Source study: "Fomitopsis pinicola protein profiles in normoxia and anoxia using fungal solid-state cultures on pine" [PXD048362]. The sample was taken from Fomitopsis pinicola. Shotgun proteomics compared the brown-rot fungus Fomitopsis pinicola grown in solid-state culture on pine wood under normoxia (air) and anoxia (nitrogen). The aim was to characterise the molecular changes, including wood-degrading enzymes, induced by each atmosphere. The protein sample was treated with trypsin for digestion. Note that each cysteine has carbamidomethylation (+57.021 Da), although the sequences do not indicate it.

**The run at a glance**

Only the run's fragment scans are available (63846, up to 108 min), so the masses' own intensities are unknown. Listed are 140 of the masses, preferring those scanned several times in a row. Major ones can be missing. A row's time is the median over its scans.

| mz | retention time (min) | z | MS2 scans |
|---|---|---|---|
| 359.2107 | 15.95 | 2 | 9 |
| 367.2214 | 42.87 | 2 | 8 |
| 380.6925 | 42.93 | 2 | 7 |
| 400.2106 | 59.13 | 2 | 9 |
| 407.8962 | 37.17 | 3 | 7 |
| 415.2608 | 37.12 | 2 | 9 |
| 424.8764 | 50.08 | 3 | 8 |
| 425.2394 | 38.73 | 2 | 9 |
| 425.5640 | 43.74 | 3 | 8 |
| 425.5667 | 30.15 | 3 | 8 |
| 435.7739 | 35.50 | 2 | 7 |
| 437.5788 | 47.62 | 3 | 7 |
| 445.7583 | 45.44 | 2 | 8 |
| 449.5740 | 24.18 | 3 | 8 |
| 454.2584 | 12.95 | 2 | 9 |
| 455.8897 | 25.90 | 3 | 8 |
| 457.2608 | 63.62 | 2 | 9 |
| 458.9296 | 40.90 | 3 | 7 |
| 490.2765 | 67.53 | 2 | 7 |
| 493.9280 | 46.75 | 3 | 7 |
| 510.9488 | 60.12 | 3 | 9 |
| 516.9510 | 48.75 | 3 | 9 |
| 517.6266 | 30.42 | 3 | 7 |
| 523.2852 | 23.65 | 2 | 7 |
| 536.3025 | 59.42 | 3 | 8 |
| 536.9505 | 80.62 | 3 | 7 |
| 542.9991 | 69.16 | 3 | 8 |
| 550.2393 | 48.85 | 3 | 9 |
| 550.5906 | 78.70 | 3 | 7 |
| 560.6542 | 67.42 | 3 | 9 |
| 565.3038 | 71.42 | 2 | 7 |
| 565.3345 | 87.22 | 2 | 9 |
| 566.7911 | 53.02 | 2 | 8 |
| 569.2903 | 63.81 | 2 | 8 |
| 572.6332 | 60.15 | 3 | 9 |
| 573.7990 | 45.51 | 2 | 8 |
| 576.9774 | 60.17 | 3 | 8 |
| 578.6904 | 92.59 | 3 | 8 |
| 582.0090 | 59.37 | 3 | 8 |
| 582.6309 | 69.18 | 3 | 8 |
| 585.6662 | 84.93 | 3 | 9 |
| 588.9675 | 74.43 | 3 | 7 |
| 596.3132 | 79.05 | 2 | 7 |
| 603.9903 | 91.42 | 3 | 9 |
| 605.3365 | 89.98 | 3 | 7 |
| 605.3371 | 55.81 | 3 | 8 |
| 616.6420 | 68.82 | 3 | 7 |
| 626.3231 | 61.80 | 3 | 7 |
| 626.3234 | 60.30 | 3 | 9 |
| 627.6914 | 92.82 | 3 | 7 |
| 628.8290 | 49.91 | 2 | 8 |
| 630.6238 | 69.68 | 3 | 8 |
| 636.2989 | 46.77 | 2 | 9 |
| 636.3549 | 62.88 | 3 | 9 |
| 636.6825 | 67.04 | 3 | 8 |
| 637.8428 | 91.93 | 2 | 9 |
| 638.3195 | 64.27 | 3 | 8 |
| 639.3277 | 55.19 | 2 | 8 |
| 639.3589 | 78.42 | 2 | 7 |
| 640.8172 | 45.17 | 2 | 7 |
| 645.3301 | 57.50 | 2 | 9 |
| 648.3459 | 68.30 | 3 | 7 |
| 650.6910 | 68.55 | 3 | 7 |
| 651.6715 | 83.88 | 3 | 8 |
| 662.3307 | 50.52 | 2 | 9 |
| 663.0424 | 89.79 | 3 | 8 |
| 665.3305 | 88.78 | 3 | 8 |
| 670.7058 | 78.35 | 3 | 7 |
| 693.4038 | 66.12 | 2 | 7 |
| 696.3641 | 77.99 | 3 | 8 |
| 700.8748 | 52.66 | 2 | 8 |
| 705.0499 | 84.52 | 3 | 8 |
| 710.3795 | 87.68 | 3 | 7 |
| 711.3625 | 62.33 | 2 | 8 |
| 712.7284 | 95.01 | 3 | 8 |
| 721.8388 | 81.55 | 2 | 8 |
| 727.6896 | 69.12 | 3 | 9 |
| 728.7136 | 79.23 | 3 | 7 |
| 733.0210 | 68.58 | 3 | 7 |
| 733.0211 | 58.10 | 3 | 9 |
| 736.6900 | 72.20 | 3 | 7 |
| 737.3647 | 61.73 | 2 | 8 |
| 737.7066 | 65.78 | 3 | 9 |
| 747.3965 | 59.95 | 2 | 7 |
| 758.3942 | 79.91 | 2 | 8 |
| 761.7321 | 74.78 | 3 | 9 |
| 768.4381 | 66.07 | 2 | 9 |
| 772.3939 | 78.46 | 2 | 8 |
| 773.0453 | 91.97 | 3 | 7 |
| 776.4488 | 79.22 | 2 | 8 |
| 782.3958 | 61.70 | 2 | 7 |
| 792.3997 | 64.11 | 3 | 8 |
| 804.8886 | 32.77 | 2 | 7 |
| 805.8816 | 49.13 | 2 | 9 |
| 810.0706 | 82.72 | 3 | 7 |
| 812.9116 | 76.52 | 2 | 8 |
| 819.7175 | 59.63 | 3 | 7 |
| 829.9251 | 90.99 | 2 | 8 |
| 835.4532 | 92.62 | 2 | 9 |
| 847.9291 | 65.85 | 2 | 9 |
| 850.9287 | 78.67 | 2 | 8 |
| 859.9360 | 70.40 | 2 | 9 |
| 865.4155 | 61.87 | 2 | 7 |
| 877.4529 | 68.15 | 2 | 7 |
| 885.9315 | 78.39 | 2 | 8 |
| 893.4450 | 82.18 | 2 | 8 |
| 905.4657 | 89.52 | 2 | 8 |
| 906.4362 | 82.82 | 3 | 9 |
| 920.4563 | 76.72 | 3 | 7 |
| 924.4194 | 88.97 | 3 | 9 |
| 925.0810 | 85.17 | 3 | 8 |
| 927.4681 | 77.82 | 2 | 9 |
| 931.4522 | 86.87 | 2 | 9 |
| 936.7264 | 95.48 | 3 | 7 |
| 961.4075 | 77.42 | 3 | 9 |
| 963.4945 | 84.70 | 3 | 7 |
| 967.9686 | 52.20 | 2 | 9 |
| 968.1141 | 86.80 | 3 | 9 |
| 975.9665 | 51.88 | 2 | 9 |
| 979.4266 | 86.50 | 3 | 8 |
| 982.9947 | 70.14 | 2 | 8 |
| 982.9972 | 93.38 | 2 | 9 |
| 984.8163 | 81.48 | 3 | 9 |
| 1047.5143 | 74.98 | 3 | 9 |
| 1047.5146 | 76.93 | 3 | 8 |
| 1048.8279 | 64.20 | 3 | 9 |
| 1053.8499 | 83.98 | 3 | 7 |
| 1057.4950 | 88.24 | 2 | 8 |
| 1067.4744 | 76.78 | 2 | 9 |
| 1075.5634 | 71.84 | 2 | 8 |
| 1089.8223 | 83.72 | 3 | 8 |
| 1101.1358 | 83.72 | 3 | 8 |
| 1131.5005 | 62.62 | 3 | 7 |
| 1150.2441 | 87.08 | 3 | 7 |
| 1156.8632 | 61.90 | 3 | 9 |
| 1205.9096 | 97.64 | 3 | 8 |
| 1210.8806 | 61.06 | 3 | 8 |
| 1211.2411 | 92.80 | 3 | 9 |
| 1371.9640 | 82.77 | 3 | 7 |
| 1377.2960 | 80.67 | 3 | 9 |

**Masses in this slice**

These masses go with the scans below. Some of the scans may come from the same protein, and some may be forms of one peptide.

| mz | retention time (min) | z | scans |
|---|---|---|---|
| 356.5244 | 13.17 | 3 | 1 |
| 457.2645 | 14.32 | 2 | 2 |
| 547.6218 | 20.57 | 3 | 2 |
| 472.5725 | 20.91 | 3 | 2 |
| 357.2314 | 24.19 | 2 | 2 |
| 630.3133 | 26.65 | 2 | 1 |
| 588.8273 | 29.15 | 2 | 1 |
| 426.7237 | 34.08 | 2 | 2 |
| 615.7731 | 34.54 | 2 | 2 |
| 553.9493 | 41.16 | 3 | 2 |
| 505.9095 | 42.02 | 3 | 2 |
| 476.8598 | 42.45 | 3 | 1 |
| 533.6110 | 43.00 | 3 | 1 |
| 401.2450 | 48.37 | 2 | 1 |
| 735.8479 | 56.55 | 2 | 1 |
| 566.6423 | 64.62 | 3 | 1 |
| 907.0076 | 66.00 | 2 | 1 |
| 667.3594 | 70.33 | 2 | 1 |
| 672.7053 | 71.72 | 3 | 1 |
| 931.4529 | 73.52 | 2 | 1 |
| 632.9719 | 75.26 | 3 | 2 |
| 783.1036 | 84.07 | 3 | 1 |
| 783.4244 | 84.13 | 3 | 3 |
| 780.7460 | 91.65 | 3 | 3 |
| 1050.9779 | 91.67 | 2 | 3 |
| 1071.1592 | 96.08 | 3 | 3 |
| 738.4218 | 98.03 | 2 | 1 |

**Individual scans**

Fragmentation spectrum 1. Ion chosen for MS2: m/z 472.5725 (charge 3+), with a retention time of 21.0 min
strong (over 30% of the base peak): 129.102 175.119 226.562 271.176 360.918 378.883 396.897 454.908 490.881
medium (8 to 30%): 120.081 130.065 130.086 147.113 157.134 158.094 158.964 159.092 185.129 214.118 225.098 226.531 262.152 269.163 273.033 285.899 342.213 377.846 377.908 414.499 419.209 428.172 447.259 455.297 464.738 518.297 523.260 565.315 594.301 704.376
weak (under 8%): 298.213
Matches:
1. AIHSGVEQANFSR (prob. 99%)
Protein: TauD/TfdA-like domain-containing protein (FOMPIDRAFT_1046262, S8FT35, Fomitopsis schrenkii)
Identified fragments: immonium F = 120.081, a2 = 157.134, y1-NH3 = 158.094, y1 = 175.119, b2 = 185.129, y2 = 262.152, y4 = 523.260, b6 = 565.315, y5 = 594.301

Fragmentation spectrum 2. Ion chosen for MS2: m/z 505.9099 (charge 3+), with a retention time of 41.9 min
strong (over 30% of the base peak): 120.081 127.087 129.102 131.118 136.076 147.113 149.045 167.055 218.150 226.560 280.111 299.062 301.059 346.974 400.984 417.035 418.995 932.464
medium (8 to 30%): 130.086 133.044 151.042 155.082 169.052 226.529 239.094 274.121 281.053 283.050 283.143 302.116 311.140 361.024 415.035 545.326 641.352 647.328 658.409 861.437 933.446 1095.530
Matches:
1. LCFYADVDKAGEK (prob. 99%)
Protein: GOLD domain-containing protein (FOMPIDRAFT_1038900, S8DSU0, Fomitopsis schrenkii)
Identified fragments: immonium F = 120.081, y1-H2O = 129.102, y1-NH3 = 130.086, immonium C(cam) = 133.044, immonium Y = 136.076, y1 = 147.113, b2 = 274.121, y6 = 647.328, y8 = 861.437, y9 = 932.464, y10 = 1095.530

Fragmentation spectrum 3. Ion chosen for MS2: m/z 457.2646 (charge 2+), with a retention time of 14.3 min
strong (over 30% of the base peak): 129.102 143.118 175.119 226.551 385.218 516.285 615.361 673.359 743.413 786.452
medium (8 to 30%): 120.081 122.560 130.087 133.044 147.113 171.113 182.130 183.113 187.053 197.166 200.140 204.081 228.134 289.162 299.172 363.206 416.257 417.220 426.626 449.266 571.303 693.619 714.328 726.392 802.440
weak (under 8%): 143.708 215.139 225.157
Matches:
1. AVQVVQNR (prob. 99%)
Protein: Aldo/keto reductase (DAEQUDRAFT_699954, A0A165KSV7, Daedalea quercina)
Identified fragments: a2 = 143.118, b2 = 171.113, y1 = 175.119, y2 = 289.162, b3 = 299.172, y3 = 417.220, y4 = 516.285, y5 = 615.361, y6-NH3 = 726.392, y6 = 743.413

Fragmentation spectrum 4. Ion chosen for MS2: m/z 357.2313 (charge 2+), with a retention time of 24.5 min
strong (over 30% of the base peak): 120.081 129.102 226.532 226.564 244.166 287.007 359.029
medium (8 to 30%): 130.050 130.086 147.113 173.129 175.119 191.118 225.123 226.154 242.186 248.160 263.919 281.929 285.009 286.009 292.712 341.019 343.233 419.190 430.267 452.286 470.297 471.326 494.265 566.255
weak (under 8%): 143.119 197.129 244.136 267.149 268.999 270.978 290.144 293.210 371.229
Matches:
1. VSALVPK (prob. 35%)
Protein: Fe2OG dioxygenase domain-containing protein (DAEQUDRAFT_660916, A0A165TVJ0, Daedalea quercina), if the peptide is right
Identified fragments: y1-H2O = 129.102, y1-NH3 = 130.086, y1 = 147.113, y2-H2O = 226.154, y2 = 244.166, y3 = 343.233, b4 = 371.229, b5-H2O = 452.286, b5 = 470.297

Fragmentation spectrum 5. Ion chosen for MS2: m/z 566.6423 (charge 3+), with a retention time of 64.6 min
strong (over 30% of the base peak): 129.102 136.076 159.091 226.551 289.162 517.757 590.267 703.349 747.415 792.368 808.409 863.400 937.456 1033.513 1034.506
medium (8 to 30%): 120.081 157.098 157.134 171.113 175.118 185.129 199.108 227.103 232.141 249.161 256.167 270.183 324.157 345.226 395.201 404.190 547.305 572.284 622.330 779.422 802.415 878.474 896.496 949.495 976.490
Matches:
1. VKWQPGTVVLWDNR (prob. 90%)
Protein: TauD/TfdA-like domain-containing protein (FOMPIDRAFT_1046262, S8FT35, Fomitopsis schrenkii)
Identified fragments: immonium W = 159.091, y1 = 175.118, y2 = 289.162, y3 = 404.190, y4 = 590.267, b5-NH3 = 622.330, y5 = 703.349, b7-H2O = 779.422, y6 = 802.415, b8-H2O = 878.474, b8 = 896.496
Probably mixed in: VGLAGYFYSR (2+, m/z 566.79): b2 = 157.098, b3 = 270.183, y4 = 572.284, y6 = 792.368, y7 = 863.400, y8 = 976.490, y9 = 1033.513

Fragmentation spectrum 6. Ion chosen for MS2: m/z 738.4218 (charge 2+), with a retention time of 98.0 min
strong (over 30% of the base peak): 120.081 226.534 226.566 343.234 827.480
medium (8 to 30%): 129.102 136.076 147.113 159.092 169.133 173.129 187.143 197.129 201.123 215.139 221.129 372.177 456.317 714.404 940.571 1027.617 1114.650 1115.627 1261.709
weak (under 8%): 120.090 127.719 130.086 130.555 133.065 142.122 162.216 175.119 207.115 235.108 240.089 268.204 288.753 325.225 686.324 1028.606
Matches:
1. LTFSSILEELPVK (prob. 99%)
Protein: Eukaryotic translation initiation factor 3 subunit H (FOMPIDRAFT_1114837, S8EKR7, Fomitopsis schrenkii)
Identified fragments: immonium F = 120.081, y1-H2O = 129.102, y1-NH3 = 130.086, y1 = 147.113, int SI-CO = 173.129, a2 = 187.143, b2-H2O = 197.129, int SI = 201.123, int FS-CO = 207.115, b2 = 215.139, int FS = 235.108, y3-H2O = 325.225, y3 = 343.234, int LEE = 372.177, y4 = 456.317, y6 = 714.404, y7 = 827.480, y8 = 940.571, y9 = 1027.617, y10 = 1114.650, y11 = 1261.709

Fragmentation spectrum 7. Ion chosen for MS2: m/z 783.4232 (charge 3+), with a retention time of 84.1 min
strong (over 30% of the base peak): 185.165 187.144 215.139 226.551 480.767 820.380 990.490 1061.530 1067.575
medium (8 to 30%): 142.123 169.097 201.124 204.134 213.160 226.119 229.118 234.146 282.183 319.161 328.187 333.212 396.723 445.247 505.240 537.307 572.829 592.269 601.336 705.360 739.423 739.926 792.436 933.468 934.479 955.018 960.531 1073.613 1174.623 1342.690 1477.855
Matches:
1. ITPQAERPIPALAGLDLSWDGK (prob. 99%)
Protein: TauD/TfdA-like domain-containing protein (FOMPIDRAFT_1046262, S8FT35, Fomitopsis schrenkii)
Identified fragments: int PA = 169.097, a2 = 187.144, int LS = 201.124, y2 = 204.134, b2 = 215.139, int PQ = 226.119, int LD = 229.118, int IPA = 282.183, y3 = 319.161, y4 = 505.240, y5 = 592.269, y6 = 705.360, y7 = 820.380, y8 = 933.468, y8+i = 934.479, y18^2 = 955.018, y9 = 990.490, y10 = 1061.530, y20^2 = 1067.575, y11 = 1174.623, y13 = 1342.690

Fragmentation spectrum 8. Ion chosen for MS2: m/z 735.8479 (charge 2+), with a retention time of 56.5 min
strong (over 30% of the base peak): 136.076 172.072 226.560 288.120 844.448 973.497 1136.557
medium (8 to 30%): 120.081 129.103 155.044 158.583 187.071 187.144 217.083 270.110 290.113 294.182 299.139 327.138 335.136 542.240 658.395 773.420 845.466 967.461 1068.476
Matches:
1. GNYYEADAAELVR (prob. 99%)
Protein: Protein kinase domain-containing protein (FOMPIDRAFT_1022546, S8EIX3, Fomitopsis schrenkii)
Identified fragments: immonium Y = 136.076, b2-NH3 = 155.044, b2 = 172.072, int AD = 187.071, b3 = 335.136, y6 = 658.395, y7 = 773.420, y8 = 844.448, y9 = 973.497, y10 = 1136.557

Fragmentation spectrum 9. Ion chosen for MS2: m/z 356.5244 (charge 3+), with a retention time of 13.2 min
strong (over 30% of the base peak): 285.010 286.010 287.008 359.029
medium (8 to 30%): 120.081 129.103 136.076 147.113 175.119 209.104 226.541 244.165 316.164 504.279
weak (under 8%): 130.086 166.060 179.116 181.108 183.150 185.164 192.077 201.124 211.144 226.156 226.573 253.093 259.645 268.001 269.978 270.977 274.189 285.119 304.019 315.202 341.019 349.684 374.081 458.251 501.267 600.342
Matches:
1. QQIGHSLER (prob. 75%)
2. KMIDYLER (prob. 15%)
Protein: Mitochondrial carrier (FOMPIDRAFT_1023150, S8E9I7, Fomitopsis schrenkii), if the peptide is right
Identified fragments (top candidate): y1 = 175.119, y6^2 = 349.684, y4 = 504.279

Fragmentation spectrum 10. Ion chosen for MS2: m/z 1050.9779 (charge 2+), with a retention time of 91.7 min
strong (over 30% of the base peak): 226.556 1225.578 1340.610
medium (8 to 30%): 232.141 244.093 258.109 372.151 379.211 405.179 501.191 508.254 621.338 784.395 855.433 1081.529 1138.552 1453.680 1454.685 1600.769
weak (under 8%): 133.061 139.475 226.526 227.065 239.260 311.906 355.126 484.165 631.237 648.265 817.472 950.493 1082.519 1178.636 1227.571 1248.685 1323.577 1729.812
Matches:
1. DQQEFIDSGPEAYLEFGR (prob. 99%)
Protein: TauD/TfdA-like domain-containing protein (FOMPIDRAFT_1046262, S8FT35, Fomitopsis schrenkii)
Identified fragments: b2-NH3 = 227.065, y2 = 232.141, b2 = 244.093, int QE = 258.109, b3-NH3 = 355.126, b3 = 372.151, y3 = 379.211, int QEF = 405.179, b4-NH3 = 484.165, b4 = 501.191, y4 = 508.254, y5 = 621.338, b5-NH3 = 631.237, b5 = 648.265, y6 = 784.395, y7 = 855.433, y9 = 1081.529, y10 = 1138.552, y11 = 1225.578, y12-NH3 = 1323.577, y12 = 1340.610, y13 = 1453.680, y13+i = 1454.685, y14 = 1600.769, y15 = 1729.812

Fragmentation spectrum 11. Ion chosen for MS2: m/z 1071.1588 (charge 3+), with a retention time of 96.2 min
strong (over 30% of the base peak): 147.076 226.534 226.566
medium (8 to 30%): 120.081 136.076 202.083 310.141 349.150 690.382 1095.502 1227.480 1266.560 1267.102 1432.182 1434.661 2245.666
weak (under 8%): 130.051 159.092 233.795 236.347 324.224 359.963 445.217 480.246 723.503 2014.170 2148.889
Matches:
1. NSFPSFGGVMMWDASQAYQNDRYDLAIK (prob. 60%)
Protein: chitinase (FOMPIDRAFT_97135, S8E6T2, Fomitopsis schrenkii), if the peptide is right
Identified fragments: immonium F = 120.081, immonium Y = 136.076, immonium W = 159.092, b2 = 202.083, b3 = 349.150, y25^2 = 1432.182

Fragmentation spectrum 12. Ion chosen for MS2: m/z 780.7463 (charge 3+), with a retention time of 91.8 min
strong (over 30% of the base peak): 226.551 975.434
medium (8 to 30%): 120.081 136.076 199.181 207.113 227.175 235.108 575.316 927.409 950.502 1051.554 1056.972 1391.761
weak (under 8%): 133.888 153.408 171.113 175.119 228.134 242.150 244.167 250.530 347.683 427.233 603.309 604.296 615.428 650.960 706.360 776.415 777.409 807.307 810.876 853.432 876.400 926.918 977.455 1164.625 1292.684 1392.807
Matches:
1. SFLDNATSIVQLTPHLGEEIR (prob. 90%)
Protein: TauD/TfdA-like domain-containing protein (FOMPIDRAFT_1046262, S8FT35, Fomitopsis schrenkii)
Identified fragments: immonium F = 120.081, y1 = 175.119, a2 = 207.113, b2 = 235.108, y7^2 = 427.233, y5 = 603.309, y8 = 950.502, y9 = 1051.554, y10 = 1164.625, y11 = 1292.684, y12 = 1391.761

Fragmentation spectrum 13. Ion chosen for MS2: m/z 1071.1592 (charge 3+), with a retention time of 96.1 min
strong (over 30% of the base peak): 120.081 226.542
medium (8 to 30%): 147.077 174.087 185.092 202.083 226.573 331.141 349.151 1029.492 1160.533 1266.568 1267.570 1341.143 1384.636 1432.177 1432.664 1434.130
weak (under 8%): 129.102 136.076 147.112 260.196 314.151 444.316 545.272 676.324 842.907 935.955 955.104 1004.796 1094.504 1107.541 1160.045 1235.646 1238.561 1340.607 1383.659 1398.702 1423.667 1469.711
Matches:
1. NSFPSFGGVMMWDASQAYQNDRYDLAIK (prob. 99%)
Protein: chitinase (FOMPIDRAFT_97135, S8E6T2, Fomitopsis schrenkii)
Identified fragments: immonium F = 120.081, y1-H2O = 129.102, immonium Y = 136.076, y1 = 147.112, a2 = 174.087, int PS = 185.092, b2 = 202.083, y2 = 260.196, b3-H2O = 331.141, b3 = 349.151, y4 = 444.316, int PSFGGV = 545.272, y14^2 = 842.907, y16^2 = 935.955, y18^2 = 1094.504, y19^2 = 1160.045, y10 = 1235.646, y22^2 = 1266.568, y24^2 = 1383.659, y11 = 1398.702, y25-NH3^2 = 1423.667, y25^2 = 1432.177, y12 = 1469.711

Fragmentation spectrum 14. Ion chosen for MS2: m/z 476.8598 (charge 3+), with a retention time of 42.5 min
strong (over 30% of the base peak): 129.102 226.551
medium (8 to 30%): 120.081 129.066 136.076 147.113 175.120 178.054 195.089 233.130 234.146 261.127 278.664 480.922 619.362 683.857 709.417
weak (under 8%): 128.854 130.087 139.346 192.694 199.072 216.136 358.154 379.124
Matches: no reliable match

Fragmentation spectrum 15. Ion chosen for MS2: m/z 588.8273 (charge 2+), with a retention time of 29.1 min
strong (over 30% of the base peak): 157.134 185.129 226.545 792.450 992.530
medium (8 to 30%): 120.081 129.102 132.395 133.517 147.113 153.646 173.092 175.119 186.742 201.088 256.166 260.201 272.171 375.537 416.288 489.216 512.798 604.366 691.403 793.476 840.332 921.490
Matches:
1. ALAETSSTGLVK (prob. 99%)
Protein: Eukaryotic translation initiation factor 3 subunit H (FOMPIDRAFT_1114837, S8EKR7, Fomitopsis schrenkii)
Identified fragments: y1-H2O = 129.102, y1 = 147.113, a2 = 157.134, int AE-CO = 173.092, b2 = 185.129, int AE = 201.088, b3 = 256.166, y4 = 416.288, y6 = 604.366, y7 = 691.403, y8 = 792.450, y9 = 921.490, y10 = 992.530

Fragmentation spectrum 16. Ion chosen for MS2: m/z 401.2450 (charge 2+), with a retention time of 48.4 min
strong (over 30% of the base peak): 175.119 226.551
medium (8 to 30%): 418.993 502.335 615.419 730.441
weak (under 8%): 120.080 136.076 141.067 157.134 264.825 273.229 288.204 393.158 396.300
Matches:
1. ADLTLLR (prob. 99%)
Protein: asparagine synthase (glutamine-hydrolyzing) (FOMPIDRAFT_1154940, S8FYJ7, Fomitopsis schrenkii)
Identified fragments: y1 = 175.119, y2 = 288.204, y4 = 502.335, y5 = 615.419, y6 = 730.441

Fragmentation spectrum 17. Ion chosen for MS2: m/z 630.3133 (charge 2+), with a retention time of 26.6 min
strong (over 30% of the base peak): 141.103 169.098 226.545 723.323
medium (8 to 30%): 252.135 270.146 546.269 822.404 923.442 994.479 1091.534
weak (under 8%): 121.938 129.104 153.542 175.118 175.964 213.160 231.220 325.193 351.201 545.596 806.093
Matches:
1. PAPATVPCQYR (prob. 99%)
Protein: Protein kinase domain-containing protein (FOMPIDRAFT_1022546, S8EIX3, Fomitopsis schrenkii)
Identified fragments: a2 = 141.103, b2 = 169.098, y1 = 175.118, int PAT-H2O = 252.135, int PAT = 270.146, y9^2 = 546.269, y5 = 723.323, y7 = 923.442, y8 = 994.479, y9 = 1091.534

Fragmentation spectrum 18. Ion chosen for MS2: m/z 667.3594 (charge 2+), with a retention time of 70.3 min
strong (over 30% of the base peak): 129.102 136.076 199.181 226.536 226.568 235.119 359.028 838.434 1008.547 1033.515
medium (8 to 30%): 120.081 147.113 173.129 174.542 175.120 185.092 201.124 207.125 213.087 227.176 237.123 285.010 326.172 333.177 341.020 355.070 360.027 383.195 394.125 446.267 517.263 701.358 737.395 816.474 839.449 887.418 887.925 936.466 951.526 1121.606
Matches:
1. DPIGITTLYQGR (prob. 99%)
Protein: asparagine synthase (glutamine-hydrolyzing) (FOMPIDRAFT_1154940, S8FYJ7, Fomitopsis schrenkii)
Identified fragments: immonium Y = 136.076, y1 = 175.120, a2 = 185.092, b2 = 213.087, b3 = 326.172, b4 = 383.195, y6 = 737.395, y7 = 838.434, y8 = 951.526, y9 = 1008.547

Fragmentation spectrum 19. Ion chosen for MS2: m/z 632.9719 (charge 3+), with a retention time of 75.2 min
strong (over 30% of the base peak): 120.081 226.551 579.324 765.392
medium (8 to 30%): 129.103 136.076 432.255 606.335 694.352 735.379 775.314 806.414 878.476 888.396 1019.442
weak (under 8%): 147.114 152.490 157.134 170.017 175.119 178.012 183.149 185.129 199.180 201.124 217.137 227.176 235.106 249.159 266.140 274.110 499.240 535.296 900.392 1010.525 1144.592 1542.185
Matches:
1. TKDEDADIMIADFGLSR (prob. 98%)
Protein: Protein kinase domain-containing protein (FOMPIDRAFT_1022546, S8EIX3, Fomitopsis schrenkii)
Identified fragments: immonium F = 120.081, int IA-CO = 157.134, y1 = 175.119, int IA = 185.129, int LS = 201.124, y4 = 432.255, y5 = 579.324, y6 = 694.352, y7 = 765.392, b7 = 775.314, y8 = 878.476, b8 = 888.396, b9 = 1019.442

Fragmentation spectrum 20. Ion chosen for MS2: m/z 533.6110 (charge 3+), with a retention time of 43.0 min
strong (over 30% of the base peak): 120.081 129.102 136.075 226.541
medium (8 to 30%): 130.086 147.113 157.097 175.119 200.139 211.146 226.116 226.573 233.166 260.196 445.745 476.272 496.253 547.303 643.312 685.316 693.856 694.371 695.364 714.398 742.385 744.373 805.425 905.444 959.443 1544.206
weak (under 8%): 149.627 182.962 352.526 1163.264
Matches:
1. SSSRPGAVYFASELK (prob. 99%)
Protein: asparagine synthase (glutamine-hydrolyzing) (FOMPIDRAFT_1154940, S8FYJ7, Fomitopsis schrenkii)
Identified fragments: immonium F = 120.081, y1-H2O = 129.102, y1-NH3 = 130.086, immonium Y = 136.075, y1 = 147.113, int PGA = 226.116, y2 = 260.196, y4 = 476.272, y5 = 547.303, b7 = 643.312, y6 = 694.371, b8 = 742.385, b9 = 905.444

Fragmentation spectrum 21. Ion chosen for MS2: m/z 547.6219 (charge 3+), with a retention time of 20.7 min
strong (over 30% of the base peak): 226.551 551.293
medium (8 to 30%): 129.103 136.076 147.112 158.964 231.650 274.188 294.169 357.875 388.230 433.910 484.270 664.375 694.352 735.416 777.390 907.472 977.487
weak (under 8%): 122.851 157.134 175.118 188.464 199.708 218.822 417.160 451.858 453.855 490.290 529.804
Matches:
1. RHPVTGEEAIYVNR (prob. 99%)
Protein: TauD/TfdA-like domain-containing protein (FOMPIDRAFT_1046262, S8FT35, Fomitopsis schrenkii)
Identified fragments: immonium Y = 136.076, y1 = 175.118, b2 = 294.169, y3 = 388.230, int TGEE = 417.160, b4 = 490.290, y4 = 551.293, y5 = 664.375, y6 = 735.416, b7 = 777.390, b9 = 977.487

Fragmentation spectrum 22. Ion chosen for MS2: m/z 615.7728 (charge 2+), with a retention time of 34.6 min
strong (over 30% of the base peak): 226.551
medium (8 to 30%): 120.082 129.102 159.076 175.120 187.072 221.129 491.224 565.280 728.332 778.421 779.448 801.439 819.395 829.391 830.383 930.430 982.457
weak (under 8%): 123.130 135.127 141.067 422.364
Matches:
1. DANTTYNFER (prob. 99%)
Protein: TauD/TfdA-like domain-containing protein (FOMPIDRAFT_1046262, S8FT35, Fomitopsis schrenkii)
Identified fragments: immonium F = 120.082, a2 = 159.076, y1 = 175.120, b2 = 187.072, y4 = 565.280, y5 = 728.332, y6 = 829.391, y7 = 930.430

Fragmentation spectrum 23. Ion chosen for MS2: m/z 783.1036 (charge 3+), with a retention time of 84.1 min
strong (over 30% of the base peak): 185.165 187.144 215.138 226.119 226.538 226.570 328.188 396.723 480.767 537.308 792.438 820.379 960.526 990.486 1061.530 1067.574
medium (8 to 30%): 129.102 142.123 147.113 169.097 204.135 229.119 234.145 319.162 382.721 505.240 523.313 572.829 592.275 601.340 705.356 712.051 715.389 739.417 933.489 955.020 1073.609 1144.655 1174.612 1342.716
Matches:
1. VIDLEGEIPLHSVQVDGLVVSK at M+1 (prob. 55%)
Protein: Eukaryotic translation initiation factor 3 subunit H (FOMPIDRAFT_1114837, S8EKR7, Fomitopsis schrenkii), if the peptide is right
Identified fragments: y1-H2O = 129.102, y1 = 147.113, a2 = 185.165, y2 = 234.145, b3 = 328.188, y20^3 = 712.051, y14^2 = 739.417, y20^2 = 1067.574

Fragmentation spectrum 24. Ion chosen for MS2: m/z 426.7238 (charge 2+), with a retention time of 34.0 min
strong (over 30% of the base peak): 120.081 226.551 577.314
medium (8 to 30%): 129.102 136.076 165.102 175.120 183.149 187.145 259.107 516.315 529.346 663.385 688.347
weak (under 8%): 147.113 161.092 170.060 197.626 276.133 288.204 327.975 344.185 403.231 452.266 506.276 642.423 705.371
Matches:
1. FQASMLR (prob. 98%)
Protein: Eukaryotic translation initiation factor 3 subunit H (FOMPIDRAFT_1114837, S8EKR7, Fomitopsis schrenkii)
Identified fragments: immonium F = 120.081, y1 = 175.120, b2-NH3 = 259.107, b2 = 276.133, y2 = 288.204, y6-H2O^2 = 344.185, y4 = 506.276, y5 = 577.314, y6-NH3 = 688.347, y6 = 705.371

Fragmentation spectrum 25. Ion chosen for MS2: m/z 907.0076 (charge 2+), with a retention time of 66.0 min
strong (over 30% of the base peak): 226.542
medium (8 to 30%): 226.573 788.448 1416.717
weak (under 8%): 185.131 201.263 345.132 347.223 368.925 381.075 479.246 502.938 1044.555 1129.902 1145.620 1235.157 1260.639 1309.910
Matches:
1. LAIVGVDTGAQPIVSTSGK (prob. 90%)
Protein: asparagine synthase (glutamine-hydrolyzing) (FOMPIDRAFT_1154940, S8FYJ7, Fomitopsis schrenkii)
Identified fragments: b2 = 185.131, y5 = 479.246, y8 = 788.448, y11 = 1044.555, y12 = 1145.620, y13 = 1260.639, y15 = 1416.717

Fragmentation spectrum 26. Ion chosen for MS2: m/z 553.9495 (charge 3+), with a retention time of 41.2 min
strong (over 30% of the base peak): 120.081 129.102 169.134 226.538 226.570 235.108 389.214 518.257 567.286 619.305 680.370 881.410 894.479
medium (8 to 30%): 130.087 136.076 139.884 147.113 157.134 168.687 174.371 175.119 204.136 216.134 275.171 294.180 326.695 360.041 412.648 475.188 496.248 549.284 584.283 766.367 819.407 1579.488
Matches:
1. VTAHSAIVDFTEGGQK (prob. 99%)
Protein: TauD/TfdA-like domain-containing protein (FOMPIDRAFT_1046262, S8FT35, Fomitopsis schrenkii)
Identified fragments: immonium F = 120.081, y1-H2O = 129.102, y1-NH3 = 130.087, y1 = 147.113, y2 = 275.171, y4 = 389.214, b5 = 496.248, y5 = 518.257, b6-H2O = 549.284, b6 = 567.286, y6 = 619.305, b7 = 680.370, y7 = 766.367, y8 = 881.410, b9 = 894.479

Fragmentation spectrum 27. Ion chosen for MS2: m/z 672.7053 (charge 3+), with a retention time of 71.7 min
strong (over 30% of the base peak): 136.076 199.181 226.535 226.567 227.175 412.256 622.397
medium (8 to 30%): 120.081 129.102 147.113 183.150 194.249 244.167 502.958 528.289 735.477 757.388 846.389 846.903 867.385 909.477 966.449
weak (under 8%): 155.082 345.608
Matches:
1. ATLEHEDAVTTLLPLPAPK (prob. 90%)
Protein: Uncharacterized protein (FOMPIDRAFT_1039482, S8EN00, Fomitopsis schrenkii)
Identified fragments: y1-H2O = 129.102, y1 = 147.113, b2-H2O = 155.082, y2 = 244.167, y4 = 412.256, y6 = 622.397, y7 = 735.477, b8 = 867.385, b9 = 966.449

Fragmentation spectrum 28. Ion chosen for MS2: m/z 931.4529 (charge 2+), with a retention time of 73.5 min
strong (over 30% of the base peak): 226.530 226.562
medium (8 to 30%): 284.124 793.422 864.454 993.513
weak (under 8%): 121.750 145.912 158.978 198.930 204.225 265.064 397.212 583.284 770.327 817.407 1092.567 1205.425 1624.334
Matches:
1. IDPADSGNVEAPLWSYK (prob. 90%)
Protein: glucan 1,3-beta-glucosidase (FOMPIDRAFT_160915, S8EZE4, Fomitopsis schrenkii)
Identified fragments: int DPA = 284.124, b4 = 397.212, y4 = 583.284, b8 = 770.327, y6 = 793.422, y15^2 = 817.407, y7 = 864.454, y8 = 993.513, y9 = 1092.567

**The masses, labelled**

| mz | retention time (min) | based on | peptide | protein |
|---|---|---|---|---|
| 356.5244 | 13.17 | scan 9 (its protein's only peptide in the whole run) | QQIGHSLER (uncertain) | Mitochondrial carrier (S8E9I7), if the peptide is right (rests on one peptide) |
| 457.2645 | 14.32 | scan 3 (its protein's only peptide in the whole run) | AVQVVQNR | Aldo/keto reductase (A0A165KSV7) (rests on one peptide) |
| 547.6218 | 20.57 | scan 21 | RHPVTGEEAIYVNR | TauD/TfdA-like domain-containing protein (S8FT35) |
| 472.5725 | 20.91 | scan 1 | AIHSGVEQANFSR | TauD/TfdA-like domain-containing protein (S8FT35) |
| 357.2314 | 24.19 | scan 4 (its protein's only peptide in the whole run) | VSALVPK (only a guess) | Fe2OG dioxygenase domain-containing protein (A0A165TVJ0), if the peptide is right (rests on one peptide) |
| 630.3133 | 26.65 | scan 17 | PAPATVPCQYR | Protein kinase domain-containing protein (S8EIX3) |
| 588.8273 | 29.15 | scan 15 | ALAETSSTGLVK | Eukaryotic translation initiation factor 3 subunit H (S8EKR7) |
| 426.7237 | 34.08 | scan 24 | FQASMLR | Eukaryotic translation initiation factor 3 subunit H (S8EKR7) |
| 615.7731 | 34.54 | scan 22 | DANTTYNFER | TauD/TfdA-like domain-containing protein (S8FT35) |
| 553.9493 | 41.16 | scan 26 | VTAHSAIVDFTEGGQK | TauD/TfdA-like domain-containing protein (S8FT35) |
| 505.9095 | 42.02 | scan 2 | LCFYADVDKAGEK | GOLD domain-containing protein (S8DSU0) |
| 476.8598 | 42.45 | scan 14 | unlabelled | - |
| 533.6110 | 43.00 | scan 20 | SSSRPGAVYFASELK | asparagine synthase (glutamine-hydrolyzing) (S8FYJ7) |
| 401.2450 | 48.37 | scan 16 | ADLTLLR | asparagine synthase (glutamine-hydrolyzing) (S8FYJ7) |
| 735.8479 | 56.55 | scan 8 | GNYYEADAAELVR | Protein kinase domain-containing protein (S8EIX3) |
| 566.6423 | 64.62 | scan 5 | VKWQPGTVVLWDNR | TauD/TfdA-like domain-containing protein (S8FT35) |
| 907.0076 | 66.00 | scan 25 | LAIVGVDTGAQPIVSTSGK | asparagine synthase (glutamine-hydrolyzing) (S8FYJ7) |
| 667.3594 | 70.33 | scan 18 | DPIGITTLYQGR | asparagine synthase (glutamine-hydrolyzing) (S8FYJ7) |
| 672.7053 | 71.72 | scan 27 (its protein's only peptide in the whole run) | ATLEHEDAVTTLLPLPAPK | Uncharacterized protein (S8EN00) (rests on one peptide) |
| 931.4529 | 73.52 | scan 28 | IDPADSGNVEAPLWSYK | glucan 1,3-beta-glucosidase (S8EZE4) |
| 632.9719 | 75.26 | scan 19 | TKDEDADIMIADFGLSR | Protein kinase domain-containing protein (S8EIX3) |
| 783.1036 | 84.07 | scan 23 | VIDLEGEIPLHSVQVDGLVVSK at M+1 (uncertain) | Eukaryotic translation initiation factor 3 subunit H (S8EKR7), if the peptide is right |
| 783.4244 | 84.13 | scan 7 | ITPQAERPIPALAGLDLSWDGK | TauD/TfdA-like domain-containing protein (S8FT35) |
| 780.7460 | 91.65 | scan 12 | SFLDNATSIVQLTPHLGEEIR | TauD/TfdA-like domain-containing protein (S8FT35) |
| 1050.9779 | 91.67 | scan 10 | DQQEFIDSGPEAYLEFGR | TauD/TfdA-like domain-containing protein (S8FT35) |
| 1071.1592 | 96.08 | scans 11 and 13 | NSFPSFGGVMMWDASQAYQNDRYDLAIK | chitinase (S8E6T2) |
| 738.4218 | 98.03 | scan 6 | LTFSSILEELPVK | Eukaryotic translation initiation factor 3 subunit H (S8EKR7) |

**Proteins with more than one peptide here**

- Scans 1, 5, 7, 10, 12, 21, 22 and 26: 8 peptides of TauD/TfdA-like domain-containing protein (FOMPIDRAFT_1046262, S8FT35, Fomitopsis schrenkii). These scans cover residues 75-95, 124-141, 167-176, 238-250, 272-285, 320-349 and 355-376 of its 380 residues.
- Scans 6, 15 and 24: 3 peptides of Eukaryotic translation initiation factor 3 subunit H (FOMPIDRAFT_1114837, S8EKR7, Fomitopsis schrenkii). These scans cover residues 106-112, 200-212 and 352-363 of its 373 residues. Scan 23 may belong here too.
- Scans 8, 17 and 19: 3 peptides of Protein kinase domain-containing protein (FOMPIDRAFT_1022546, S8EIX3, Fomitopsis schrenkii). These scans cover residues 102-112, 204-216 and 244-260 of its 481 residues.
- Scans 16, 18, 20 and 25: 4 peptides of asparagine synthase (glutamine-hydrolyzing) (FOMPIDRAFT_1154940, S8FYJ7, Fomitopsis schrenkii). These scans cover residues 50-68, 140-166 and 216-222 of its 605 residues.